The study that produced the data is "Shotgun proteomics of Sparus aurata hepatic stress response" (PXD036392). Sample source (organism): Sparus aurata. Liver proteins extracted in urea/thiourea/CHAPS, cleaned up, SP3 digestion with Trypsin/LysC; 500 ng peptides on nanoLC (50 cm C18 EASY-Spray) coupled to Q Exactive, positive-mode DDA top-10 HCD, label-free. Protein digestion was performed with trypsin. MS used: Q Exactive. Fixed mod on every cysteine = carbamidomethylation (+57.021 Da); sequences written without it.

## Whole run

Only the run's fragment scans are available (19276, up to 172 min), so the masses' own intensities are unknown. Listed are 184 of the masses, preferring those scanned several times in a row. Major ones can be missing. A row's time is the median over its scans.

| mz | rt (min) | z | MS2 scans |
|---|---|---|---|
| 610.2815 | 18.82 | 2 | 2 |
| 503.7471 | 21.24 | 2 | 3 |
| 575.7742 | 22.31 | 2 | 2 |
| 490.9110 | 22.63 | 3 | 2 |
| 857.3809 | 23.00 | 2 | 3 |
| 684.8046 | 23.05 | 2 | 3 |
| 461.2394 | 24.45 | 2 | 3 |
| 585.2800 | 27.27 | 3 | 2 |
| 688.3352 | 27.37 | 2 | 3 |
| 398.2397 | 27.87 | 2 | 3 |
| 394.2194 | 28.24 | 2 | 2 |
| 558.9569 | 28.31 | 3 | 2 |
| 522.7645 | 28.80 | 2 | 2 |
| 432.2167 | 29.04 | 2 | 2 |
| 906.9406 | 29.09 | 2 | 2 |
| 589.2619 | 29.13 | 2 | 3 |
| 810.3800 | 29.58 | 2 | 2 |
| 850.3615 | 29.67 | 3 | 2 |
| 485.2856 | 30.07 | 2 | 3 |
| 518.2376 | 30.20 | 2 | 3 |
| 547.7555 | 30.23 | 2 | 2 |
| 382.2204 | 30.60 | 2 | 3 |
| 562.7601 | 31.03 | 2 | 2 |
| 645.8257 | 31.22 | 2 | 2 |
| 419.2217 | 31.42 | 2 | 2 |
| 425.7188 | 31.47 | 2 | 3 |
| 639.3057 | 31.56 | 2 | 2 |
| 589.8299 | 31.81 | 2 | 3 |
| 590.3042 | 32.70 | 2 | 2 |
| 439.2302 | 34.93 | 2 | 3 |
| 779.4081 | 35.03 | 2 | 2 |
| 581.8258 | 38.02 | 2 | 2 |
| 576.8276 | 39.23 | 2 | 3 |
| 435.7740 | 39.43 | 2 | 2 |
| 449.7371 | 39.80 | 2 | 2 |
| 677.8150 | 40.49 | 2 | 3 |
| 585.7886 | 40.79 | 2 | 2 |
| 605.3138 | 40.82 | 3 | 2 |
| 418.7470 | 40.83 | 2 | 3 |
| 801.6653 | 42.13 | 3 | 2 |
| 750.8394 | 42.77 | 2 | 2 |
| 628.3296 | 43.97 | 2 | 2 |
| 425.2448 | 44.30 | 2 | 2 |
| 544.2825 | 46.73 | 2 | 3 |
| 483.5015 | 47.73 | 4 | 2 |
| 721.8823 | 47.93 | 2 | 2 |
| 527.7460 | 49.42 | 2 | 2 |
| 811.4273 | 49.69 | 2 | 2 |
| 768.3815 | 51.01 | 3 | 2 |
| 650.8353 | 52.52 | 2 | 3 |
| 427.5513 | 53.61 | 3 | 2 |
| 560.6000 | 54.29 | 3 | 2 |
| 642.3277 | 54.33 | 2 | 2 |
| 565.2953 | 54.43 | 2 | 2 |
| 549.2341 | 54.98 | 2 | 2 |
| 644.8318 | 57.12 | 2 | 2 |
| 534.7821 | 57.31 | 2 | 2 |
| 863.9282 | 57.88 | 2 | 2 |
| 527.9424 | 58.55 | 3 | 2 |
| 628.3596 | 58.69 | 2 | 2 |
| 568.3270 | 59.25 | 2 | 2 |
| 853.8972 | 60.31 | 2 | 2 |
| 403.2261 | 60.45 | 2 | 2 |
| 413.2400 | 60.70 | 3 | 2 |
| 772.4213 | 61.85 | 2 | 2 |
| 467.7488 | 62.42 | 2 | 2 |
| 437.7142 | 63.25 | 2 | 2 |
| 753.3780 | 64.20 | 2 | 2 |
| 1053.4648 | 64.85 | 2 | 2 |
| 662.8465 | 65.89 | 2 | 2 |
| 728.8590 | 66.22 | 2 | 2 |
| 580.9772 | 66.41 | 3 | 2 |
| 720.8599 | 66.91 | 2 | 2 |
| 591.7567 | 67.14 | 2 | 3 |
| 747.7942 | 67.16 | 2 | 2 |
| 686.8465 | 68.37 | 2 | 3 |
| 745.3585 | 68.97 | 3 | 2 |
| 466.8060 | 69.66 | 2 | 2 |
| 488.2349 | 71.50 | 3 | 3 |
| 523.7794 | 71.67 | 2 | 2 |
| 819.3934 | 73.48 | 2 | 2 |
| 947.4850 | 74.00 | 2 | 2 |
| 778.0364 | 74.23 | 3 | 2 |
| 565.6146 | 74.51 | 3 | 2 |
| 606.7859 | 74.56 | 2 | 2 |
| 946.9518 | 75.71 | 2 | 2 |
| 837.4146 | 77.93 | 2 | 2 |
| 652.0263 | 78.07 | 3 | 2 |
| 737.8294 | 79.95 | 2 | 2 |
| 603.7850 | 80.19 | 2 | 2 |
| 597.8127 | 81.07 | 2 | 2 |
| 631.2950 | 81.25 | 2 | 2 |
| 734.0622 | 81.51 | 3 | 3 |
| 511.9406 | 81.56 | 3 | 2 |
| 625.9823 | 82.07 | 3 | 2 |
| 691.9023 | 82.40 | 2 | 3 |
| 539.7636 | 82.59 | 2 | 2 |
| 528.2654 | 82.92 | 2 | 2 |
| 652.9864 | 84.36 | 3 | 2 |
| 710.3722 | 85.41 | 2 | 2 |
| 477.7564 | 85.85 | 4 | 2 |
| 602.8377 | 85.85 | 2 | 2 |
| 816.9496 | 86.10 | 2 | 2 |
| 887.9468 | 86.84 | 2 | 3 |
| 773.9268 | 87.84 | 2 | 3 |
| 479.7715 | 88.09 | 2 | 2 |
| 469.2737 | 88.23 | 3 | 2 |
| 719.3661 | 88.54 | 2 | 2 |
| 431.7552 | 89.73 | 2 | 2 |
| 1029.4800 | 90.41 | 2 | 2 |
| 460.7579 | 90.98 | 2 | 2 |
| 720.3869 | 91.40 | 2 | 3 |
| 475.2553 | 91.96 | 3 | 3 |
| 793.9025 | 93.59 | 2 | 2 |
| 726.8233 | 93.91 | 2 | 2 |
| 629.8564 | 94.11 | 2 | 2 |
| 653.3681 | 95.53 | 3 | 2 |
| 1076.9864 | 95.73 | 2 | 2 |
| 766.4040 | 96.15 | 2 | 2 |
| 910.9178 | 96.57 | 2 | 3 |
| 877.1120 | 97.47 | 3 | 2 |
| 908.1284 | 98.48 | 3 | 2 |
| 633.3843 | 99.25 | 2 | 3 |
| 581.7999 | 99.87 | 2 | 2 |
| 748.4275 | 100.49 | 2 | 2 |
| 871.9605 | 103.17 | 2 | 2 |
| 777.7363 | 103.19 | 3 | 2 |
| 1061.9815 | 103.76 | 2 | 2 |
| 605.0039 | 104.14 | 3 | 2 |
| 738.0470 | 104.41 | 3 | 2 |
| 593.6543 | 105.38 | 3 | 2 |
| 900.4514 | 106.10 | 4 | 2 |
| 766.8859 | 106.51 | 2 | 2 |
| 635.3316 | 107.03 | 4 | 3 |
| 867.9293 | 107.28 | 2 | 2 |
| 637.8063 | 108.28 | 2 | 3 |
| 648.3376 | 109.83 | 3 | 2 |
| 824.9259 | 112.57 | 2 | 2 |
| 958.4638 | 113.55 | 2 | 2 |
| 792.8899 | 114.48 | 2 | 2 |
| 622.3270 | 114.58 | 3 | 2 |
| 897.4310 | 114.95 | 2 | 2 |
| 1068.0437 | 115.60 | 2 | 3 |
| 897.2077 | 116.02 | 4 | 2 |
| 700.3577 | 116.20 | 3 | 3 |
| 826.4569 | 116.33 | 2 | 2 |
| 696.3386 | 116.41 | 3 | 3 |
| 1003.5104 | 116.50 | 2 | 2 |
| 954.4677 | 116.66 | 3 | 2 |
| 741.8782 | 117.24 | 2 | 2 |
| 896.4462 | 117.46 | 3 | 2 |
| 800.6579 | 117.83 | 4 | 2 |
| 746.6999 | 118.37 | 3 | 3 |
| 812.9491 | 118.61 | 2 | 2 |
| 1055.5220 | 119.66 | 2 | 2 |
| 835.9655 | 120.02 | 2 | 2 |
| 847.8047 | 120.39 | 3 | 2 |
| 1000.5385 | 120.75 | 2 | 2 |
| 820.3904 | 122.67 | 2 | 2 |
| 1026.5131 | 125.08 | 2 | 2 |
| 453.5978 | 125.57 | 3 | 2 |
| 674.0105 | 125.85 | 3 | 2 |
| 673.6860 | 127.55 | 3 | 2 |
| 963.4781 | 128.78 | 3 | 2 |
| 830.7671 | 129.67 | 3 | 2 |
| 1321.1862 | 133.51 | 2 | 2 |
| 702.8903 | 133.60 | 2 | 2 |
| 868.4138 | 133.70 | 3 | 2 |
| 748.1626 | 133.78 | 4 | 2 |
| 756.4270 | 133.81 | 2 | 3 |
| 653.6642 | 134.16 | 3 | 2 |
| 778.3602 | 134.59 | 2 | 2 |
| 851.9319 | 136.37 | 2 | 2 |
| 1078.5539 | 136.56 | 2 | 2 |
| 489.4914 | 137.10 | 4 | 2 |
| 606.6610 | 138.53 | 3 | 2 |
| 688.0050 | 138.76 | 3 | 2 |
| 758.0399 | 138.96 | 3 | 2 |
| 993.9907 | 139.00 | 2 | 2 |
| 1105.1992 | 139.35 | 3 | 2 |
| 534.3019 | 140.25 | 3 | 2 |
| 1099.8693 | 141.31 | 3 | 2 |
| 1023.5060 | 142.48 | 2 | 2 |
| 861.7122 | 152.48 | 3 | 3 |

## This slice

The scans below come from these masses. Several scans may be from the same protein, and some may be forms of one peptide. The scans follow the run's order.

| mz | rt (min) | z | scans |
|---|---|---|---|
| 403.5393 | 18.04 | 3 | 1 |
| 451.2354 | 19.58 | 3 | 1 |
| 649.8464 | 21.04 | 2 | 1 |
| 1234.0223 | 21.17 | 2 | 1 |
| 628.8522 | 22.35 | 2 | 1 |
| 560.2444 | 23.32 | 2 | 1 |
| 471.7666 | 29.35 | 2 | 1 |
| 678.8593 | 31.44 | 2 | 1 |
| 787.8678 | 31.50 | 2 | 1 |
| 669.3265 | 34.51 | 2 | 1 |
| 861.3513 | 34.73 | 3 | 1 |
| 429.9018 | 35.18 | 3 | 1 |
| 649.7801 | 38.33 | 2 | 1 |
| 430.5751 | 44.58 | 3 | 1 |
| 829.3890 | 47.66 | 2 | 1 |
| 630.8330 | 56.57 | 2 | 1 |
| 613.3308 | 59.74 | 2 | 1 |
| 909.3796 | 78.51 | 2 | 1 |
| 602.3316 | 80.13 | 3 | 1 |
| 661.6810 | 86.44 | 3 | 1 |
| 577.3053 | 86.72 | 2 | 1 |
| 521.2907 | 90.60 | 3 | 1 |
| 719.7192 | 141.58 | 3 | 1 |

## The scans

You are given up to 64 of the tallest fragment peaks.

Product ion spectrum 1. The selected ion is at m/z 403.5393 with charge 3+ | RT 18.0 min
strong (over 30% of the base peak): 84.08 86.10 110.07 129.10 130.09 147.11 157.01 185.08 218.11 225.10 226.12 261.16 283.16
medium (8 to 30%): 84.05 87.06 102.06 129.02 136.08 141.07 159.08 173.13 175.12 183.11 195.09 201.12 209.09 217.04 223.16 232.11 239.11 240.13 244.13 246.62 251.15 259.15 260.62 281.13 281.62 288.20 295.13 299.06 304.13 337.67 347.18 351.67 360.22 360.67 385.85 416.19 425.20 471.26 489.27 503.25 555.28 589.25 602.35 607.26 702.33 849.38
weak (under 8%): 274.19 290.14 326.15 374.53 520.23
Fragment annotation: y1 +K 147.11, y2 +N 261.16, y3 +V 360.22, y4 +E 489.27, y5 +L 602.35, y10+++ 374.53, b2 +SH 225.10, b3 +T 326.15, b4++ +H 232.11, b5 +G 520.23, b5++ 260.62, b6 +S 607.26, b6++ 304.13, b7++ +L 360.67, b8 +E 849.38, b8++ 425.20, y1-H2O 129.10, y1-NH3 130.09, y2-NH3 244.13, y4-H2O 471.26, b6-H2O 589.25, b6-H2O++ 295.13, b7-H2O 702.33, b7-H2O++ 351.67, b8-H2O++ 416.19, internal-SL-CO 173.13, internal-SL-H2O 183.11, internal-HG 195.09, internal-SL 201.12, internal-HT 239.11, Imm-E-H2O 84.05, Imm-K-NH3 84.08, Imm-L/I 86.10, Imm-N 87.06, Imm-E 102.06, Imm-H 110.07
Shortlist:
1. SHTHGSLEVNK - near certain, 99%
Protein: Probable imidazolonepropionase (AMDHD1, A0A671WWB4)

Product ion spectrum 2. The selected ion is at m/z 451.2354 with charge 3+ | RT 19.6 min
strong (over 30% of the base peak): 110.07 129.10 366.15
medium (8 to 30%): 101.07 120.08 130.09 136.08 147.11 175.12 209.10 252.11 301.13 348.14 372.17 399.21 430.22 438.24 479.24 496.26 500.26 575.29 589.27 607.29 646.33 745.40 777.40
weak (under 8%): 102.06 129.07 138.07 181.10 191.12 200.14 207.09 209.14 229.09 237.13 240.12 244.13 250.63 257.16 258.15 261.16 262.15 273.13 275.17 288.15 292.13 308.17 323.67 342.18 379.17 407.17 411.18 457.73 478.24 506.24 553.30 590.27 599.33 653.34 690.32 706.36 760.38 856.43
Fragment annotation: y1 +K 147.11, y2 +Q 275.17, y3 +Y 438.24, y4 +H 575.29, y4++ 288.15, y5 +A 646.33, y5++ 323.67, y6 +V 745.40, b2 +HN 252.11, b3 +N 366.15, b4 +L 479.24, b4++ 240.12, b5 +Q 607.29, b6 +V 706.36, b7 +A 777.40, b8++ +H 457.73, y1-H2O 129.10, y1-NH3 130.09, y2-H2O 257.16, y2-NH3 258.15, y7-NH3 856.43, b3-H2O 348.14, b5-NH3 590.27, b7-NH3 760.38, internal-AH 209.10, internal-NN 229.09, internal-HY-CO 273.13, internal-YQ 292.13, internal-HY 301.13, internal-VAH 308.17, internal-NNL 342.18, internal-AHY 372.17, Imm-Q 101.07, Imm-H 110.07, Imm-Y 136.08
Shortlist:
1. HNNLQVAHYQK - near certain, 99%
Protein: Hypoxia up-regulated protein 1 (HYOU1, A0A671VD86)

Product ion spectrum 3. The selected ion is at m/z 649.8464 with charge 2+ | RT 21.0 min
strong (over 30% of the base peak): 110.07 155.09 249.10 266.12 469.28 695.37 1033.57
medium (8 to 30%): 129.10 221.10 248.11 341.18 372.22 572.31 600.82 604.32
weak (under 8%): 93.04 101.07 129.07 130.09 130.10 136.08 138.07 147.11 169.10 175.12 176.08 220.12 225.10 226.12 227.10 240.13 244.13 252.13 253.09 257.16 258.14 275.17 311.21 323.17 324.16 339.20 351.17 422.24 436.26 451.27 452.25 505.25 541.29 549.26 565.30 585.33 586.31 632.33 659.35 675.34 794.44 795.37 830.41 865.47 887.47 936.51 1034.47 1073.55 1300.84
Fragment annotation: y1 +K 147.11, y2 +Q 275.17, y3 +P 372.22, y4 +P 469.28, y6 +PE 695.37, y7 +V 794.44, y8 +A 865.47, y9 +A 936.51, y10 +P 1033.57, b2 +HQ 266.12, b5 +PAA 505.25, b6 +V 604.32, b8 +PE 830.41, y1-H2O 129.10, y1-NH3 130.09, y2-H2O 257.16, y2-NH3 258.14, y4-H2O 451.27, y4-NH3 452.25, y11-H2O++ 572.31, b2-H2O 248.11, b2-NH3 249.10, b6-H2O 586.31, internal-PA 169.10, internal-QP 226.12, internal-PE 227.10, internal-PAA 240.13, internal-PPQ 323.17, internal-PEP 324.16, internal-PAAV 339.20, internal-PAAVP 436.26, internal-PEPPQ 549.26, internal-PAAVPE 565.30, Imm-Q 101.07, Imm-H 110.07
Shortlist:
1. HQPAAVPEPPQK - near certain, 99%
Protein: Death-associated protein (DAP, A0A671VVP4)

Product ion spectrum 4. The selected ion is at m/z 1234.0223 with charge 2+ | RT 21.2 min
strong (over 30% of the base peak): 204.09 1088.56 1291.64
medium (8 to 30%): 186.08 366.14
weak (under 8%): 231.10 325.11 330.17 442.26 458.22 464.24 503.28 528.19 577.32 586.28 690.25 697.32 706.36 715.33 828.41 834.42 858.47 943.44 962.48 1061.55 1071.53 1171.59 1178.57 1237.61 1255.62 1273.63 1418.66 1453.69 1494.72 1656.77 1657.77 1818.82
Fragment annotation: y4 503.28, y7 +VQQ 858.47, b2 +TE 231.10, b3 +V 330.17, b4 +Q 458.22, b5 +Q 586.28, b6 +E 715.33, b7 +L 828.41, b6-H2O 697.32, HexNAc-H2O 186.08, HexNAc 204.09, HexHexNAc 366.14, Hex2HexNAc 528.19, Y0 1088.56, Y1 1291.64, Y2 1494.72, Y3 1656.77, Y4 1818.82, Y3 isotope 1657.77
Shortlist:
1. TEVQQELN[Glycan:HexNAc2Hex6]K - very likely, 90%
Protein: Hexose-6-phosphate dehydrogenase/glucose 1-dehydrogenase (H6PD, A0A671WC99)

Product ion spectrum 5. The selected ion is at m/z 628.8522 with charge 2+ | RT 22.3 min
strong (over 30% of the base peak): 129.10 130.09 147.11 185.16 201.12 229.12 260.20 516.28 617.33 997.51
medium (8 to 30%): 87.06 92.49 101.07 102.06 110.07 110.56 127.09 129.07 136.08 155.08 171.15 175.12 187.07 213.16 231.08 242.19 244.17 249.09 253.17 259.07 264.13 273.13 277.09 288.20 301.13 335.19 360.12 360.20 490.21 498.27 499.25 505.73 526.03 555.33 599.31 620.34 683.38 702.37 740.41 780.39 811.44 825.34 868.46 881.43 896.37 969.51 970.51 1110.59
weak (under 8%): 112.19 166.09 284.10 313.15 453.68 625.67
Fragment annotation: y1 +K 147.11, y2 +L 260.20, y6 702.37, b5 555.33, b6 +Q 683.38, b7 +Q 811.44, b8 +G 868.46, b9 +E 997.51, b10 +L 1110.59, y1-H2O 129.10, y1-NH3 130.09, y2-H2O 242.19, b2-NH3 253.17, a9 969.51, parent-NH3++ 620.34, Imm-Q 101.07, Imm-E 102.06, a9 isotope 970.51
Shortlist:
1. LRDVAQQGELK - near certain, 99%
Protein: Golgin A4 (GOLGA4, A0A671YR02)

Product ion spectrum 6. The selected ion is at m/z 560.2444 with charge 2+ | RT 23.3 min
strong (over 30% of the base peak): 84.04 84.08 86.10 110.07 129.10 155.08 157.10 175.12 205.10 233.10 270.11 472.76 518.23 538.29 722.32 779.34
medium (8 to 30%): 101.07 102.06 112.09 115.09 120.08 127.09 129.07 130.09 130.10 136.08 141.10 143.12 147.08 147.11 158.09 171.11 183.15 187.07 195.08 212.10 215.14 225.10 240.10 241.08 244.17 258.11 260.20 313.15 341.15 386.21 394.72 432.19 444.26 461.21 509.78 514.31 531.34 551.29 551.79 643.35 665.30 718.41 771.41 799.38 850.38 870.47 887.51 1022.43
Fragment annotation: y1 +R 175.12, y5 461.21, y6 +G 518.23, y7 +F 665.30, y8 +G 722.32, y9 +G 779.34, y10 +A 850.38, y12 +GD 1022.43, b2 +PG 155.08, b3 +D 270.11, b4 +A 341.15, y1-NH3 158.09, a2 127.09, a4 313.15, Imm-R-NH3 112.09, Imm-F 120.08
Shortlist:
1. PGDAGGFGGGGDR - near certain, 99%
Protein: TAF15 RNA polymerase II, TATA box binding protein (TBP)-associated factor (taf15, A0A671WAD5)

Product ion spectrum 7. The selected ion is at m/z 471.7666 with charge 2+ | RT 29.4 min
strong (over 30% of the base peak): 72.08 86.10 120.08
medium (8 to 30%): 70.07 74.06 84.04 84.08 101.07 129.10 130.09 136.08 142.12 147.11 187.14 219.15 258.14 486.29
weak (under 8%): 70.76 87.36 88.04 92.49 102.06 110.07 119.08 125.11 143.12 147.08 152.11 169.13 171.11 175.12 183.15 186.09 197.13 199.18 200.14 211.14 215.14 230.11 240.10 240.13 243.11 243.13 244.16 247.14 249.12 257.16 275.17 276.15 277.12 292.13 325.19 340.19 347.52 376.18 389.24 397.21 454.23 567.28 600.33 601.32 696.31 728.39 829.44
Fragment annotation: y1 +K 147.11, y2 +E 276.15, y3 +L 389.24, y4 +P 486.29, y5 +N 600.33, y6 +Q 728.39, y7 +T 829.44, b2 +LT 215.14, y1-H2O 129.10, y1-NH3 130.09, y2-H2O 258.14, b2-H2O 197.13, b3-H2O 325.19, a2 187.14, internal-PLE 340.19, internal-NPLE 454.23, Imm-P 70.07, Imm-T 74.06, Imm-E-H2O 84.04, Imm-K-NH3 84.08, Imm-L/I 86.10, Imm-Q 101.07, Imm-E 102.06
Shortlist:
1. LTQNPLEK - near certain, 99%
Protein: 6-phosphofructo-2-kinase/fructose-2, 6-bisphosphatase (Q9YGX7)

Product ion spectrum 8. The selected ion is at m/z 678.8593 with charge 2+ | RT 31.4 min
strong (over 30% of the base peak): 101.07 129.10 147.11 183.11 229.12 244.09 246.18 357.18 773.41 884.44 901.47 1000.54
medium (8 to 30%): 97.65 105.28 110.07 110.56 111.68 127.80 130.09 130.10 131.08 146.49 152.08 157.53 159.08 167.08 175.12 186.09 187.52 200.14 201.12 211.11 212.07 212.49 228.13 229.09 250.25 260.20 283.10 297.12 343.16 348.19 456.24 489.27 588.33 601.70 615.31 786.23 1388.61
Fragment annotation: y1 +K 147.11, y2 +V 246.18, y4 +NE 489.27, y5 +V 588.33, y7 +GQ 773.41, y8 +Q 901.47, y9 +V 1000.54, b2 +LD 229.12, b3 +Q 357.18, b4 +V 456.24, y1-H2O 129.10, y1-NH3 130.09, y8-NH3 884.44, b2-H2O 211.11, a2 201.12, internal-QG 186.09, internal-QV-CO 200.14, internal-QV 228.13, internal-DQ 244.09, internal-DQV 343.16, Imm-Q 101.07
Shortlist:
1. LDQVQGQVNEVK - near certain, 99%
Protein: Si:ch73-234b20.5 (si:ch73-234b20.5, A0A671WKH8)

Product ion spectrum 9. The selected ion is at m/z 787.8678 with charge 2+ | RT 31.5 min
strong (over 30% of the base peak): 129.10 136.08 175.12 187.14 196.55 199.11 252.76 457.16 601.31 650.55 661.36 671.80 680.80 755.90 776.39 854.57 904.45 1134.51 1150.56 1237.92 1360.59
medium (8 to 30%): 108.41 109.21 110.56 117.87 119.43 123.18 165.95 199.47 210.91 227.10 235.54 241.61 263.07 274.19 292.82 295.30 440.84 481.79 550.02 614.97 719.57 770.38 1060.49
Fragment annotation: y1 +R 175.12, y2 +V 274.19, y6 661.36, y7 +N[Deamidated] 776.39, y8 +Q 904.45, y10 +DD 1134.51, y12 +PE 1360.59, y12++ 680.80, y12-H2O++ 671.80, a2 187.14, internal-PEDD 457.16
Shortlist:
1. TLPEDDQN[Deamidated]GTQTVR - near certain, 99%
Protein: Solute carrier family 38 member 3 (SLC38A3, A0A671XPA6)

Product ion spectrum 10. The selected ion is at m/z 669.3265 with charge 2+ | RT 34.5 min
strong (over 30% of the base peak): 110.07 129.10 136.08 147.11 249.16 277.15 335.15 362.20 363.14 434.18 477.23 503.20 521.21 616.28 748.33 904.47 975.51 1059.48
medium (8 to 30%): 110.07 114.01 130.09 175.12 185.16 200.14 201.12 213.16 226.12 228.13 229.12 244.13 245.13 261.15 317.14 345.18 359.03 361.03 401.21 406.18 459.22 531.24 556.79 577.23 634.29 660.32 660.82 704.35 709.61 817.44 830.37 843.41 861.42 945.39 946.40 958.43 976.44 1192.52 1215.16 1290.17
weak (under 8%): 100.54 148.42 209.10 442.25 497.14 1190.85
Fragment annotation: y1 +K 147.11, y2 +N 261.15, y3 +T 362.20, y4 +D 477.23, y6 +NI 704.35, y7 +I 817.44, y8 +S 904.47, y9 +A 975.51, y10++ +H 556.79, b4 363.14, b5 +A 434.18, b6 +S 521.21, b7 +I 634.29, b8 +N 748.33, b9 +I 861.42, b10 +D 976.44, y1-H2O 129.10, y1-NH3 130.09, y2-NH3 244.13, y3-NH3 345.18, y4-H2O 459.22, b6-H2O 503.20, b7-H2O 616.28, b9-H2O 843.41, b10-H2O 958.43, b11-H2O 1059.48, a4 335.15, a5 406.18, parent-H2O++ 660.32, parent-NH3++ 660.82, internal-IN-CO 200.14, internal-SI 201.12, internal-HA 209.10, internal-IN 228.13, internal-ID 229.12, Imm-H 110.07
Shortlist:
1. AN[Ammonia-loss]GHASINIDTNK - likely, 70%
Protein: Solute carrier organic anion transporter family member (LOC115595510, A0A671Y4N4), if the peptide is right

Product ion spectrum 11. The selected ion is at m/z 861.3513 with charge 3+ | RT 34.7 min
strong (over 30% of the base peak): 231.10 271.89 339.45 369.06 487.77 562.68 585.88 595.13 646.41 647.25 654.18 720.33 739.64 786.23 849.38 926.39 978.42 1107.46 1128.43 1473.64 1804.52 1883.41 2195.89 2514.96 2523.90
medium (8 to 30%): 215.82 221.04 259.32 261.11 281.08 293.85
Fragment annotation: y6 720.33, y7 +E 849.38, y8 +E 978.42, y9 +E 1107.46, y19 2195.89
Shortlist:
1. QEEGERGQDDTTEEEEGMEVER - toss-up, 60%
Protein: Snurportin-1 (SNUPN, A0A671V7E9), if the peptide is right

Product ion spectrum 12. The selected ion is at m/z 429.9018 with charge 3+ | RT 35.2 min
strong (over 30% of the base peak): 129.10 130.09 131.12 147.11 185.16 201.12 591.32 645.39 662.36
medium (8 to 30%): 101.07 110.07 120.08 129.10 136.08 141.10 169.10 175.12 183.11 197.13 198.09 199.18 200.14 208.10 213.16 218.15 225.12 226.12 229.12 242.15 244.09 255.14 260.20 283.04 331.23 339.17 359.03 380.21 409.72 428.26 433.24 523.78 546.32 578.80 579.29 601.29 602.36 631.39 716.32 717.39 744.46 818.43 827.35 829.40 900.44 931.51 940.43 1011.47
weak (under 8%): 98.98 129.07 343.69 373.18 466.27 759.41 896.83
Fragment annotation: y1 +K 147.11, y2 +A 218.15, y3 +L 331.23, y5 +RD 602.36, y6 +D 717.39, y7 +T 818.43, y7++ 409.72, y8 +L 931.51, y8++ 466.27, y9++ +D 523.78, b2 +LQ 242.15, y1-H2O 129.10, y1-NH3 130.09, y2-H2O 200.14, y2-NH3 201.12, y10-H2O++ 578.80, y10-NH3++ 579.29, b2-NH3 225.12, b3-H2O 339.17, b8-NH3 940.43, internal-TDR 373.18, Imm-Q 101.07
Shortlist:
1. LQDLTDRDLAK - near certain, 99%
Protein: Hypoxia up-regulated protein 1 (HYOU1, A0A671VD86)

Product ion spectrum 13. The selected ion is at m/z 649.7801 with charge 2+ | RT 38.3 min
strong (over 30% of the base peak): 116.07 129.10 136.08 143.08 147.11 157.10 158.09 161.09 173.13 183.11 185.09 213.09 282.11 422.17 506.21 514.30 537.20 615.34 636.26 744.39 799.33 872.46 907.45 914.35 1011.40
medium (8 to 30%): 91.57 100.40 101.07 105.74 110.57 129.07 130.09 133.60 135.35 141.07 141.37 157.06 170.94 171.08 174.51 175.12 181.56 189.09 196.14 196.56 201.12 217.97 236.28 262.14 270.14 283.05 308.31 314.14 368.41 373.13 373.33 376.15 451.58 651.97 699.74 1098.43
Fragment annotation: y1 +K 147.11, y2 +D 262.14, y3 +C 422.17, y4 +D 537.20, y5 +V 636.26, y6 +Y 799.33, y7 +D 914.35, y8 +P 1011.40, y8++ 506.21, y9 +S 1098.43, b2 +LS 201.12, y1-H2O 129.10, y1-NH3 130.09, b2-H2O 183.11, b3-H2O 270.14, a2 173.13, internal-PDY 376.15, Imm-Y 136.08
Shortlist:
1. LSSPDYVDCDK - near certain, 99%
Protein: 6-phosphofructo-2-kinase/fructose-2, 6-bisphosphatase (Q9YGX7)

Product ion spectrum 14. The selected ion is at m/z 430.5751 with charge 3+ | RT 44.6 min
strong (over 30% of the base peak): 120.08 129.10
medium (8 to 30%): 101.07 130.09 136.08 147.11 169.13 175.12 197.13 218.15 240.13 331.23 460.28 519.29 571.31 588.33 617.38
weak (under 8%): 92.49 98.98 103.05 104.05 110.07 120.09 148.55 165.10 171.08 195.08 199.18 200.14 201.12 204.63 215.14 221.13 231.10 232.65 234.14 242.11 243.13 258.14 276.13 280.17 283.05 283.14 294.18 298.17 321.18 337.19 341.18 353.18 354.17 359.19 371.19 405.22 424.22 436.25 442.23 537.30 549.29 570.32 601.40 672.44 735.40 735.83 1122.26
Fragment annotation: y1 +K 147.11, y2 +A 218.15, y3 +L 331.23, y4 +E 460.28, y5 +Q 588.33, y6 +F 735.40, b2 +EK 258.14, y1-H2O 129.10, y1-NH3 130.09, y2-H2O 200.14, y2-NH3 201.12, y5-H2O 570.32, y5-NH3 571.31, b2-H2O 240.13, b3-H2O 337.19, b4-H2O 436.25, b5-H2O 537.30, internal-PV-CO 169.13, internal-PV 197.13, internal-EL-CO 215.14, internal-EL 243.13, internal-FQ 276.13, internal-PVT-H2O 280.17, internal-PVT 298.17, internal-QEL-H2O 353.18, internal-QEL 371.19, internal-QELA 442.23, Imm-Q 101.07, Imm-F 120.08
Shortlist:
1. EKPVTFQELAK - near certain, 99%
Protein: Solute carrier organic anion transporter family member (LOC115595510, A0A671Y4N4)

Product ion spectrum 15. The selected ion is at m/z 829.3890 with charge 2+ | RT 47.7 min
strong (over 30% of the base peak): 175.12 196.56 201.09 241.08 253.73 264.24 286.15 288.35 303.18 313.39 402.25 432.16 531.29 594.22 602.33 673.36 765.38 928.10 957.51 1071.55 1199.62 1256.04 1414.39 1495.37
Fragment annotation: y1 +R 175.12, y3 +IN 402.25, y4 +E 531.29, y5 +A 602.33, y6 +A 673.36, y9 +GNL 957.51, y10 +N 1071.55, y11 +Q 1199.62, b2 +EA 201.09
Shortlist:
1. EAEEQNGNLAAEINR - near certain, 99%
Protein: Golgin A4 (GOLGA4, A0A671YR02)

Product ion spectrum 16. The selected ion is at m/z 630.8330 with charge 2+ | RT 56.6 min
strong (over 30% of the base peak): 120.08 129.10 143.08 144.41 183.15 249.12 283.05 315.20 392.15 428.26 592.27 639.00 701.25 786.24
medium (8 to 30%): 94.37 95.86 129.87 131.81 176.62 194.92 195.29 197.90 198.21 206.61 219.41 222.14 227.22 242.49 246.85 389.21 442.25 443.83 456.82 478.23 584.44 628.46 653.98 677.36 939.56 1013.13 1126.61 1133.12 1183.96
Fragment annotation: y3 +PAK 315.20, y6 +FTN 677.36, b2 +AA 143.08, y1-H2O 129.10, Imm-F 120.08
Shortlist:
1. AAVDQVFTNPAK - very likely, 90%
Protein: Phosphatase, orphan 2 (PHOSPHO2, A0A671TI33)

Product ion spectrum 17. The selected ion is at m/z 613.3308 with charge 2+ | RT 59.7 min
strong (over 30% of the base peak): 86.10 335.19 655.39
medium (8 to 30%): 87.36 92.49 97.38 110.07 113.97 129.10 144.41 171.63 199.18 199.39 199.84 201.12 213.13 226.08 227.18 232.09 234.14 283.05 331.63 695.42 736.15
Fragment annotation: y7 655.39, b2 +IL 227.18, a2 199.18, Imm-L/I 86.10
Shortlist:
1. ILDNDPAAGLAR - toss-up, 60%
Protein: Glutathione synthetase (GSS, A0A671UDV2), if the peptide is right

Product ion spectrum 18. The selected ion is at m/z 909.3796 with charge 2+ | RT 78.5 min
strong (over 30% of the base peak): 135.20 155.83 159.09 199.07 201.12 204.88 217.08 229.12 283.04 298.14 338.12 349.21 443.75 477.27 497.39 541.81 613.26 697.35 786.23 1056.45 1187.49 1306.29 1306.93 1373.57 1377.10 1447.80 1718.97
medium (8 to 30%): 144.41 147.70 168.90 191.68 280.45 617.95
Fragment annotation: y3 +TTK 349.21, y5 +GA 477.27, y7 +GY 697.35, y10 +DED 1056.45, y11 +M 1187.49, y12 +W 1373.57, b2 +EV 229.12, b3-H2O 298.14, b5-H2O 613.26, a2 201.12, internal-SE-H2O 199.07, internal-SE 217.08, Imm-W 159.09
Shortlist:
1. EVSEWMDEDGYGATTK - very likely, 90%
Protein: Hypoxia up-regulated protein 1 (HYOU1, A0A671VD86)

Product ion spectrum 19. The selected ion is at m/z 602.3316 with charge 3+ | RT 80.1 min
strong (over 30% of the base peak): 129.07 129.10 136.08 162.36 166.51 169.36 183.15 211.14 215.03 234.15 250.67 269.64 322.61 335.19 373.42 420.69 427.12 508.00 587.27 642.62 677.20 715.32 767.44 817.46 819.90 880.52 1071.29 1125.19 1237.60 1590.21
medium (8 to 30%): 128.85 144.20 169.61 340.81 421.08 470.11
Fragment annotation: y6 767.44, y7 +I 880.52, b5 587.27, b6 +Q 715.32, y1-H2O 129.10
Shortlist:
1. DKEDVQPIILQELHK - very likely, 90%
Protein: Renalase, FAD-dependent amine oxidase (RNLS, A0A671XG29)

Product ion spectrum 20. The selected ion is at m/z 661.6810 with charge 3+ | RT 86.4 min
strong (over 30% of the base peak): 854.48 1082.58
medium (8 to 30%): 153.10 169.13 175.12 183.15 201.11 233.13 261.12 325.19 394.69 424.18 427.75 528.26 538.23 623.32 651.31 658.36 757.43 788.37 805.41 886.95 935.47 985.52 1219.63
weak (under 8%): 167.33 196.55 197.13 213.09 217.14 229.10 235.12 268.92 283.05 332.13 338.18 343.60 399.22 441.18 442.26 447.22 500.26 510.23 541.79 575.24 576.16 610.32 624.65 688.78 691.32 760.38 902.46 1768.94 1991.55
Fragment annotation: y1 +R 175.12, y5 658.36, y6 +V 757.43, y7 +P 854.48, y7++ 427.75, y8 +M 985.52, y9 +P 1082.58, y9++ 541.79, y10 +H 1219.63, y10++ 610.32, y13++ +YNI 805.41, y14++ +Y 886.95, y15++ +P 935.47, b5 651.31, a2 183.15, a5 623.32, internal-PV-CO 169.13, internal-PV 197.13, internal-PM-CO 201.11, internal-PM 229.10, internal-PY-CO 233.13, internal-HP 235.12, internal-PY 261.12, internal-PVQ 325.19, internal-PYY 424.18, internal-YYN 441.18, internal-YNIH 528.26, internal-PYYN 538.23, internal-PYYNIH 788.37
Shortlist:
1. IPYYNIHPMPVQINQR - near certain, 99%
Protein: Hexose-6-phosphate dehydrogenase/glucose 1-dehydrogenase (H6PD, A0A671WC99)

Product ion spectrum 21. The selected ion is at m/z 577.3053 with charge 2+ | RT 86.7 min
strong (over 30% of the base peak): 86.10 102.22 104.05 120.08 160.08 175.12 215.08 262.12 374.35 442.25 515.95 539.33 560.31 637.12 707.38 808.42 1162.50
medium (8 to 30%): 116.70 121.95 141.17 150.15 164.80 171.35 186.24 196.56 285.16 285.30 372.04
Fragment annotation: y1 +R 175.12, y5 560.31, y6 +F 707.38, y7 +T 808.42, b2-H2O 215.08, Imm-L/I 86.10, Imm-M 104.05, Imm-F 120.08
Shortlist:
1. MTLTFSAINR - very likely, 90%
Protein: Hexose-6-phosphate dehydrogenase/glucose 1-dehydrogenase (H6PD, A0A671WC99)

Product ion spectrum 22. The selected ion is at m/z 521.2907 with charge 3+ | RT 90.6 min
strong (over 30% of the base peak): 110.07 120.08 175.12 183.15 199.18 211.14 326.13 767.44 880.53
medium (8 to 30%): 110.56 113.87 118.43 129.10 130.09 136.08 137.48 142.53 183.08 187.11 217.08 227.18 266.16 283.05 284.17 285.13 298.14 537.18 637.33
Fragment annotation: y2 +HK 284.17, y6 767.44, y7 +I 880.53, y1-H2O 129.10, y1-NH3 130.09, y2-H2O 266.16, y5-NH3 637.33, b3-H2O 326.13, a2 217.08, Imm-H 110.07
Shortlist:
1. EDVQPIILQELHK - very likely, 90%
Protein: Renalase, FAD-dependent amine oxidase (RNLS, A0A671XG29)

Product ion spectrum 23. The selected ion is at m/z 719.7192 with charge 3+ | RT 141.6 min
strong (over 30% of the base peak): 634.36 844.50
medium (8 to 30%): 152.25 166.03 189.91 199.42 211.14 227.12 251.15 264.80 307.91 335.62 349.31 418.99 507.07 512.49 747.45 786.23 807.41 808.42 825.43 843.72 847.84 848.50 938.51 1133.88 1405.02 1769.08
Fragment annotation: y5 634.36, y6 +L 747.45, y7 +P 844.50, b8 825.43, b9 +L 938.51, b8-H2O 807.41, internal-PL 211.14, internal-HL 251.15
Shortlist:
1. EAGVFHLALSGGSSPLALFQR - very likely, 90%
Protein: Hexose-6-phosphate dehydrogenase/glucose 1-dehydrogenase (H6PD, A0A671WC99)

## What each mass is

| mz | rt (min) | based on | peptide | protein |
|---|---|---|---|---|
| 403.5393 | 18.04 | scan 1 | SHTHGSLEVNK | AMDHD1 |
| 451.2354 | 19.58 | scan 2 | HNNLQVAHYQK | HYOU1 |
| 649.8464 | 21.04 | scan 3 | HQPAAVPEPPQK | DAP |
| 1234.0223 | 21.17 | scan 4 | TEVQQELN[Glycan:HexNAc2Hex6]K | H6PD |
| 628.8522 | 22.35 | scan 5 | LRDVAQQGELK | GOLGA4 |
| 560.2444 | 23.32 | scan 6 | PGDAGGFGGGGDR | taf15 |
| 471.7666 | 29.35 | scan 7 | LTQNPLEK | 6-phosphofructo-2-kinase/fructose-2, 6-bisphosphatase (Q9YGX7) |
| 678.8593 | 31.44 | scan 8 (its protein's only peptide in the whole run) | LDQVQGQVNEVK | si:ch73-234b20.5 (rests on one peptide) |
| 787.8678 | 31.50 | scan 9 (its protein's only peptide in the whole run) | TLPEDDQN[Deamidated]GTQTVR | SLC38A3 (rests on one peptide) |
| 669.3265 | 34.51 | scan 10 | AN[Ammonia-loss]GHASINIDTNK (uncertain) | Solute carrier organic anion transporter family member (A0A671Y4N4), if the peptide is right |
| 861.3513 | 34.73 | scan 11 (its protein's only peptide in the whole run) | QEEGERGQDDTTEEEEGMEVER (uncertain) | SNUPN, if the peptide is right (rests on one peptide) |
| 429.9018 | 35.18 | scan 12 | LQDLTDRDLAK | HYOU1 |
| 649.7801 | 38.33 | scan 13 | LSSPDYVDCDK | 6-phosphofructo-2-kinase/fructose-2, 6-bisphosphatase (Q9YGX7) |
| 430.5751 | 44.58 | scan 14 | EKPVTFQELAK | Solute carrier organic anion transporter family member (A0A671Y4N4) |
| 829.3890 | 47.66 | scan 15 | EAEEQNGNLAAEINR | GOLGA4 |
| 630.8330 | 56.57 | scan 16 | AAVDQVFTNPAK | PHOSPHO2 |
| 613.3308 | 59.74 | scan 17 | ILDNDPAAGLAR (uncertain) | GSS, if the peptide is right |
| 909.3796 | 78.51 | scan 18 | EVSEWMDEDGYGATTK | HYOU1 |
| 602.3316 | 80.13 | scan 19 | DKEDVQPIILQELHK | RNLS |
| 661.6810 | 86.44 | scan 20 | IPYYNIHPMPVQINQR | H6PD |
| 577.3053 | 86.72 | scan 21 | MTLTFSAINR | H6PD |
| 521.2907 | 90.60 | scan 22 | EDVQPIILQELHK | RNLS |
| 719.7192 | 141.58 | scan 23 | EAGVFHLALSGGSSPLALFQR | H6PD |

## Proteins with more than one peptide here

- Scans 2, 12 and 18: 3 peptides of Hypoxia up-regulated protein 1 (HYOU1, A0A671VD86). These scans cover residues 101-111, 707-717 and 761-776 of its 989 residues.
- Scans 4, 20, 21 and 23: 4 peptides of Hexose-6-phosphate dehydrogenase/glucose 1-dehydrogenase (H6PD, A0A671WC99). These scans cover residues 323-331, 576-596, 641-656 and 724-733 of its 786 residues.
- Scans 5 and 15: 2 peptides of Golgin A4 (GOLGA4, A0A671YR02). These scans cover residues 1657-1667 and 1682-1696 of its 2044 residues.
- Scans 7 and 13: 2 peptides of 6-phosphofructo-2-kinase/fructose-2, 6-bisphosphatase (Q9YGX7). These scans cover residues 8-15 and 175-185 of its 470 residues.
- Scans 19 and 22: 2 peptides of Renalase, FAD-dependent amine oxidase (RNLS, A0A671XG29). These scans cover residues 258-272 of its 342 residues.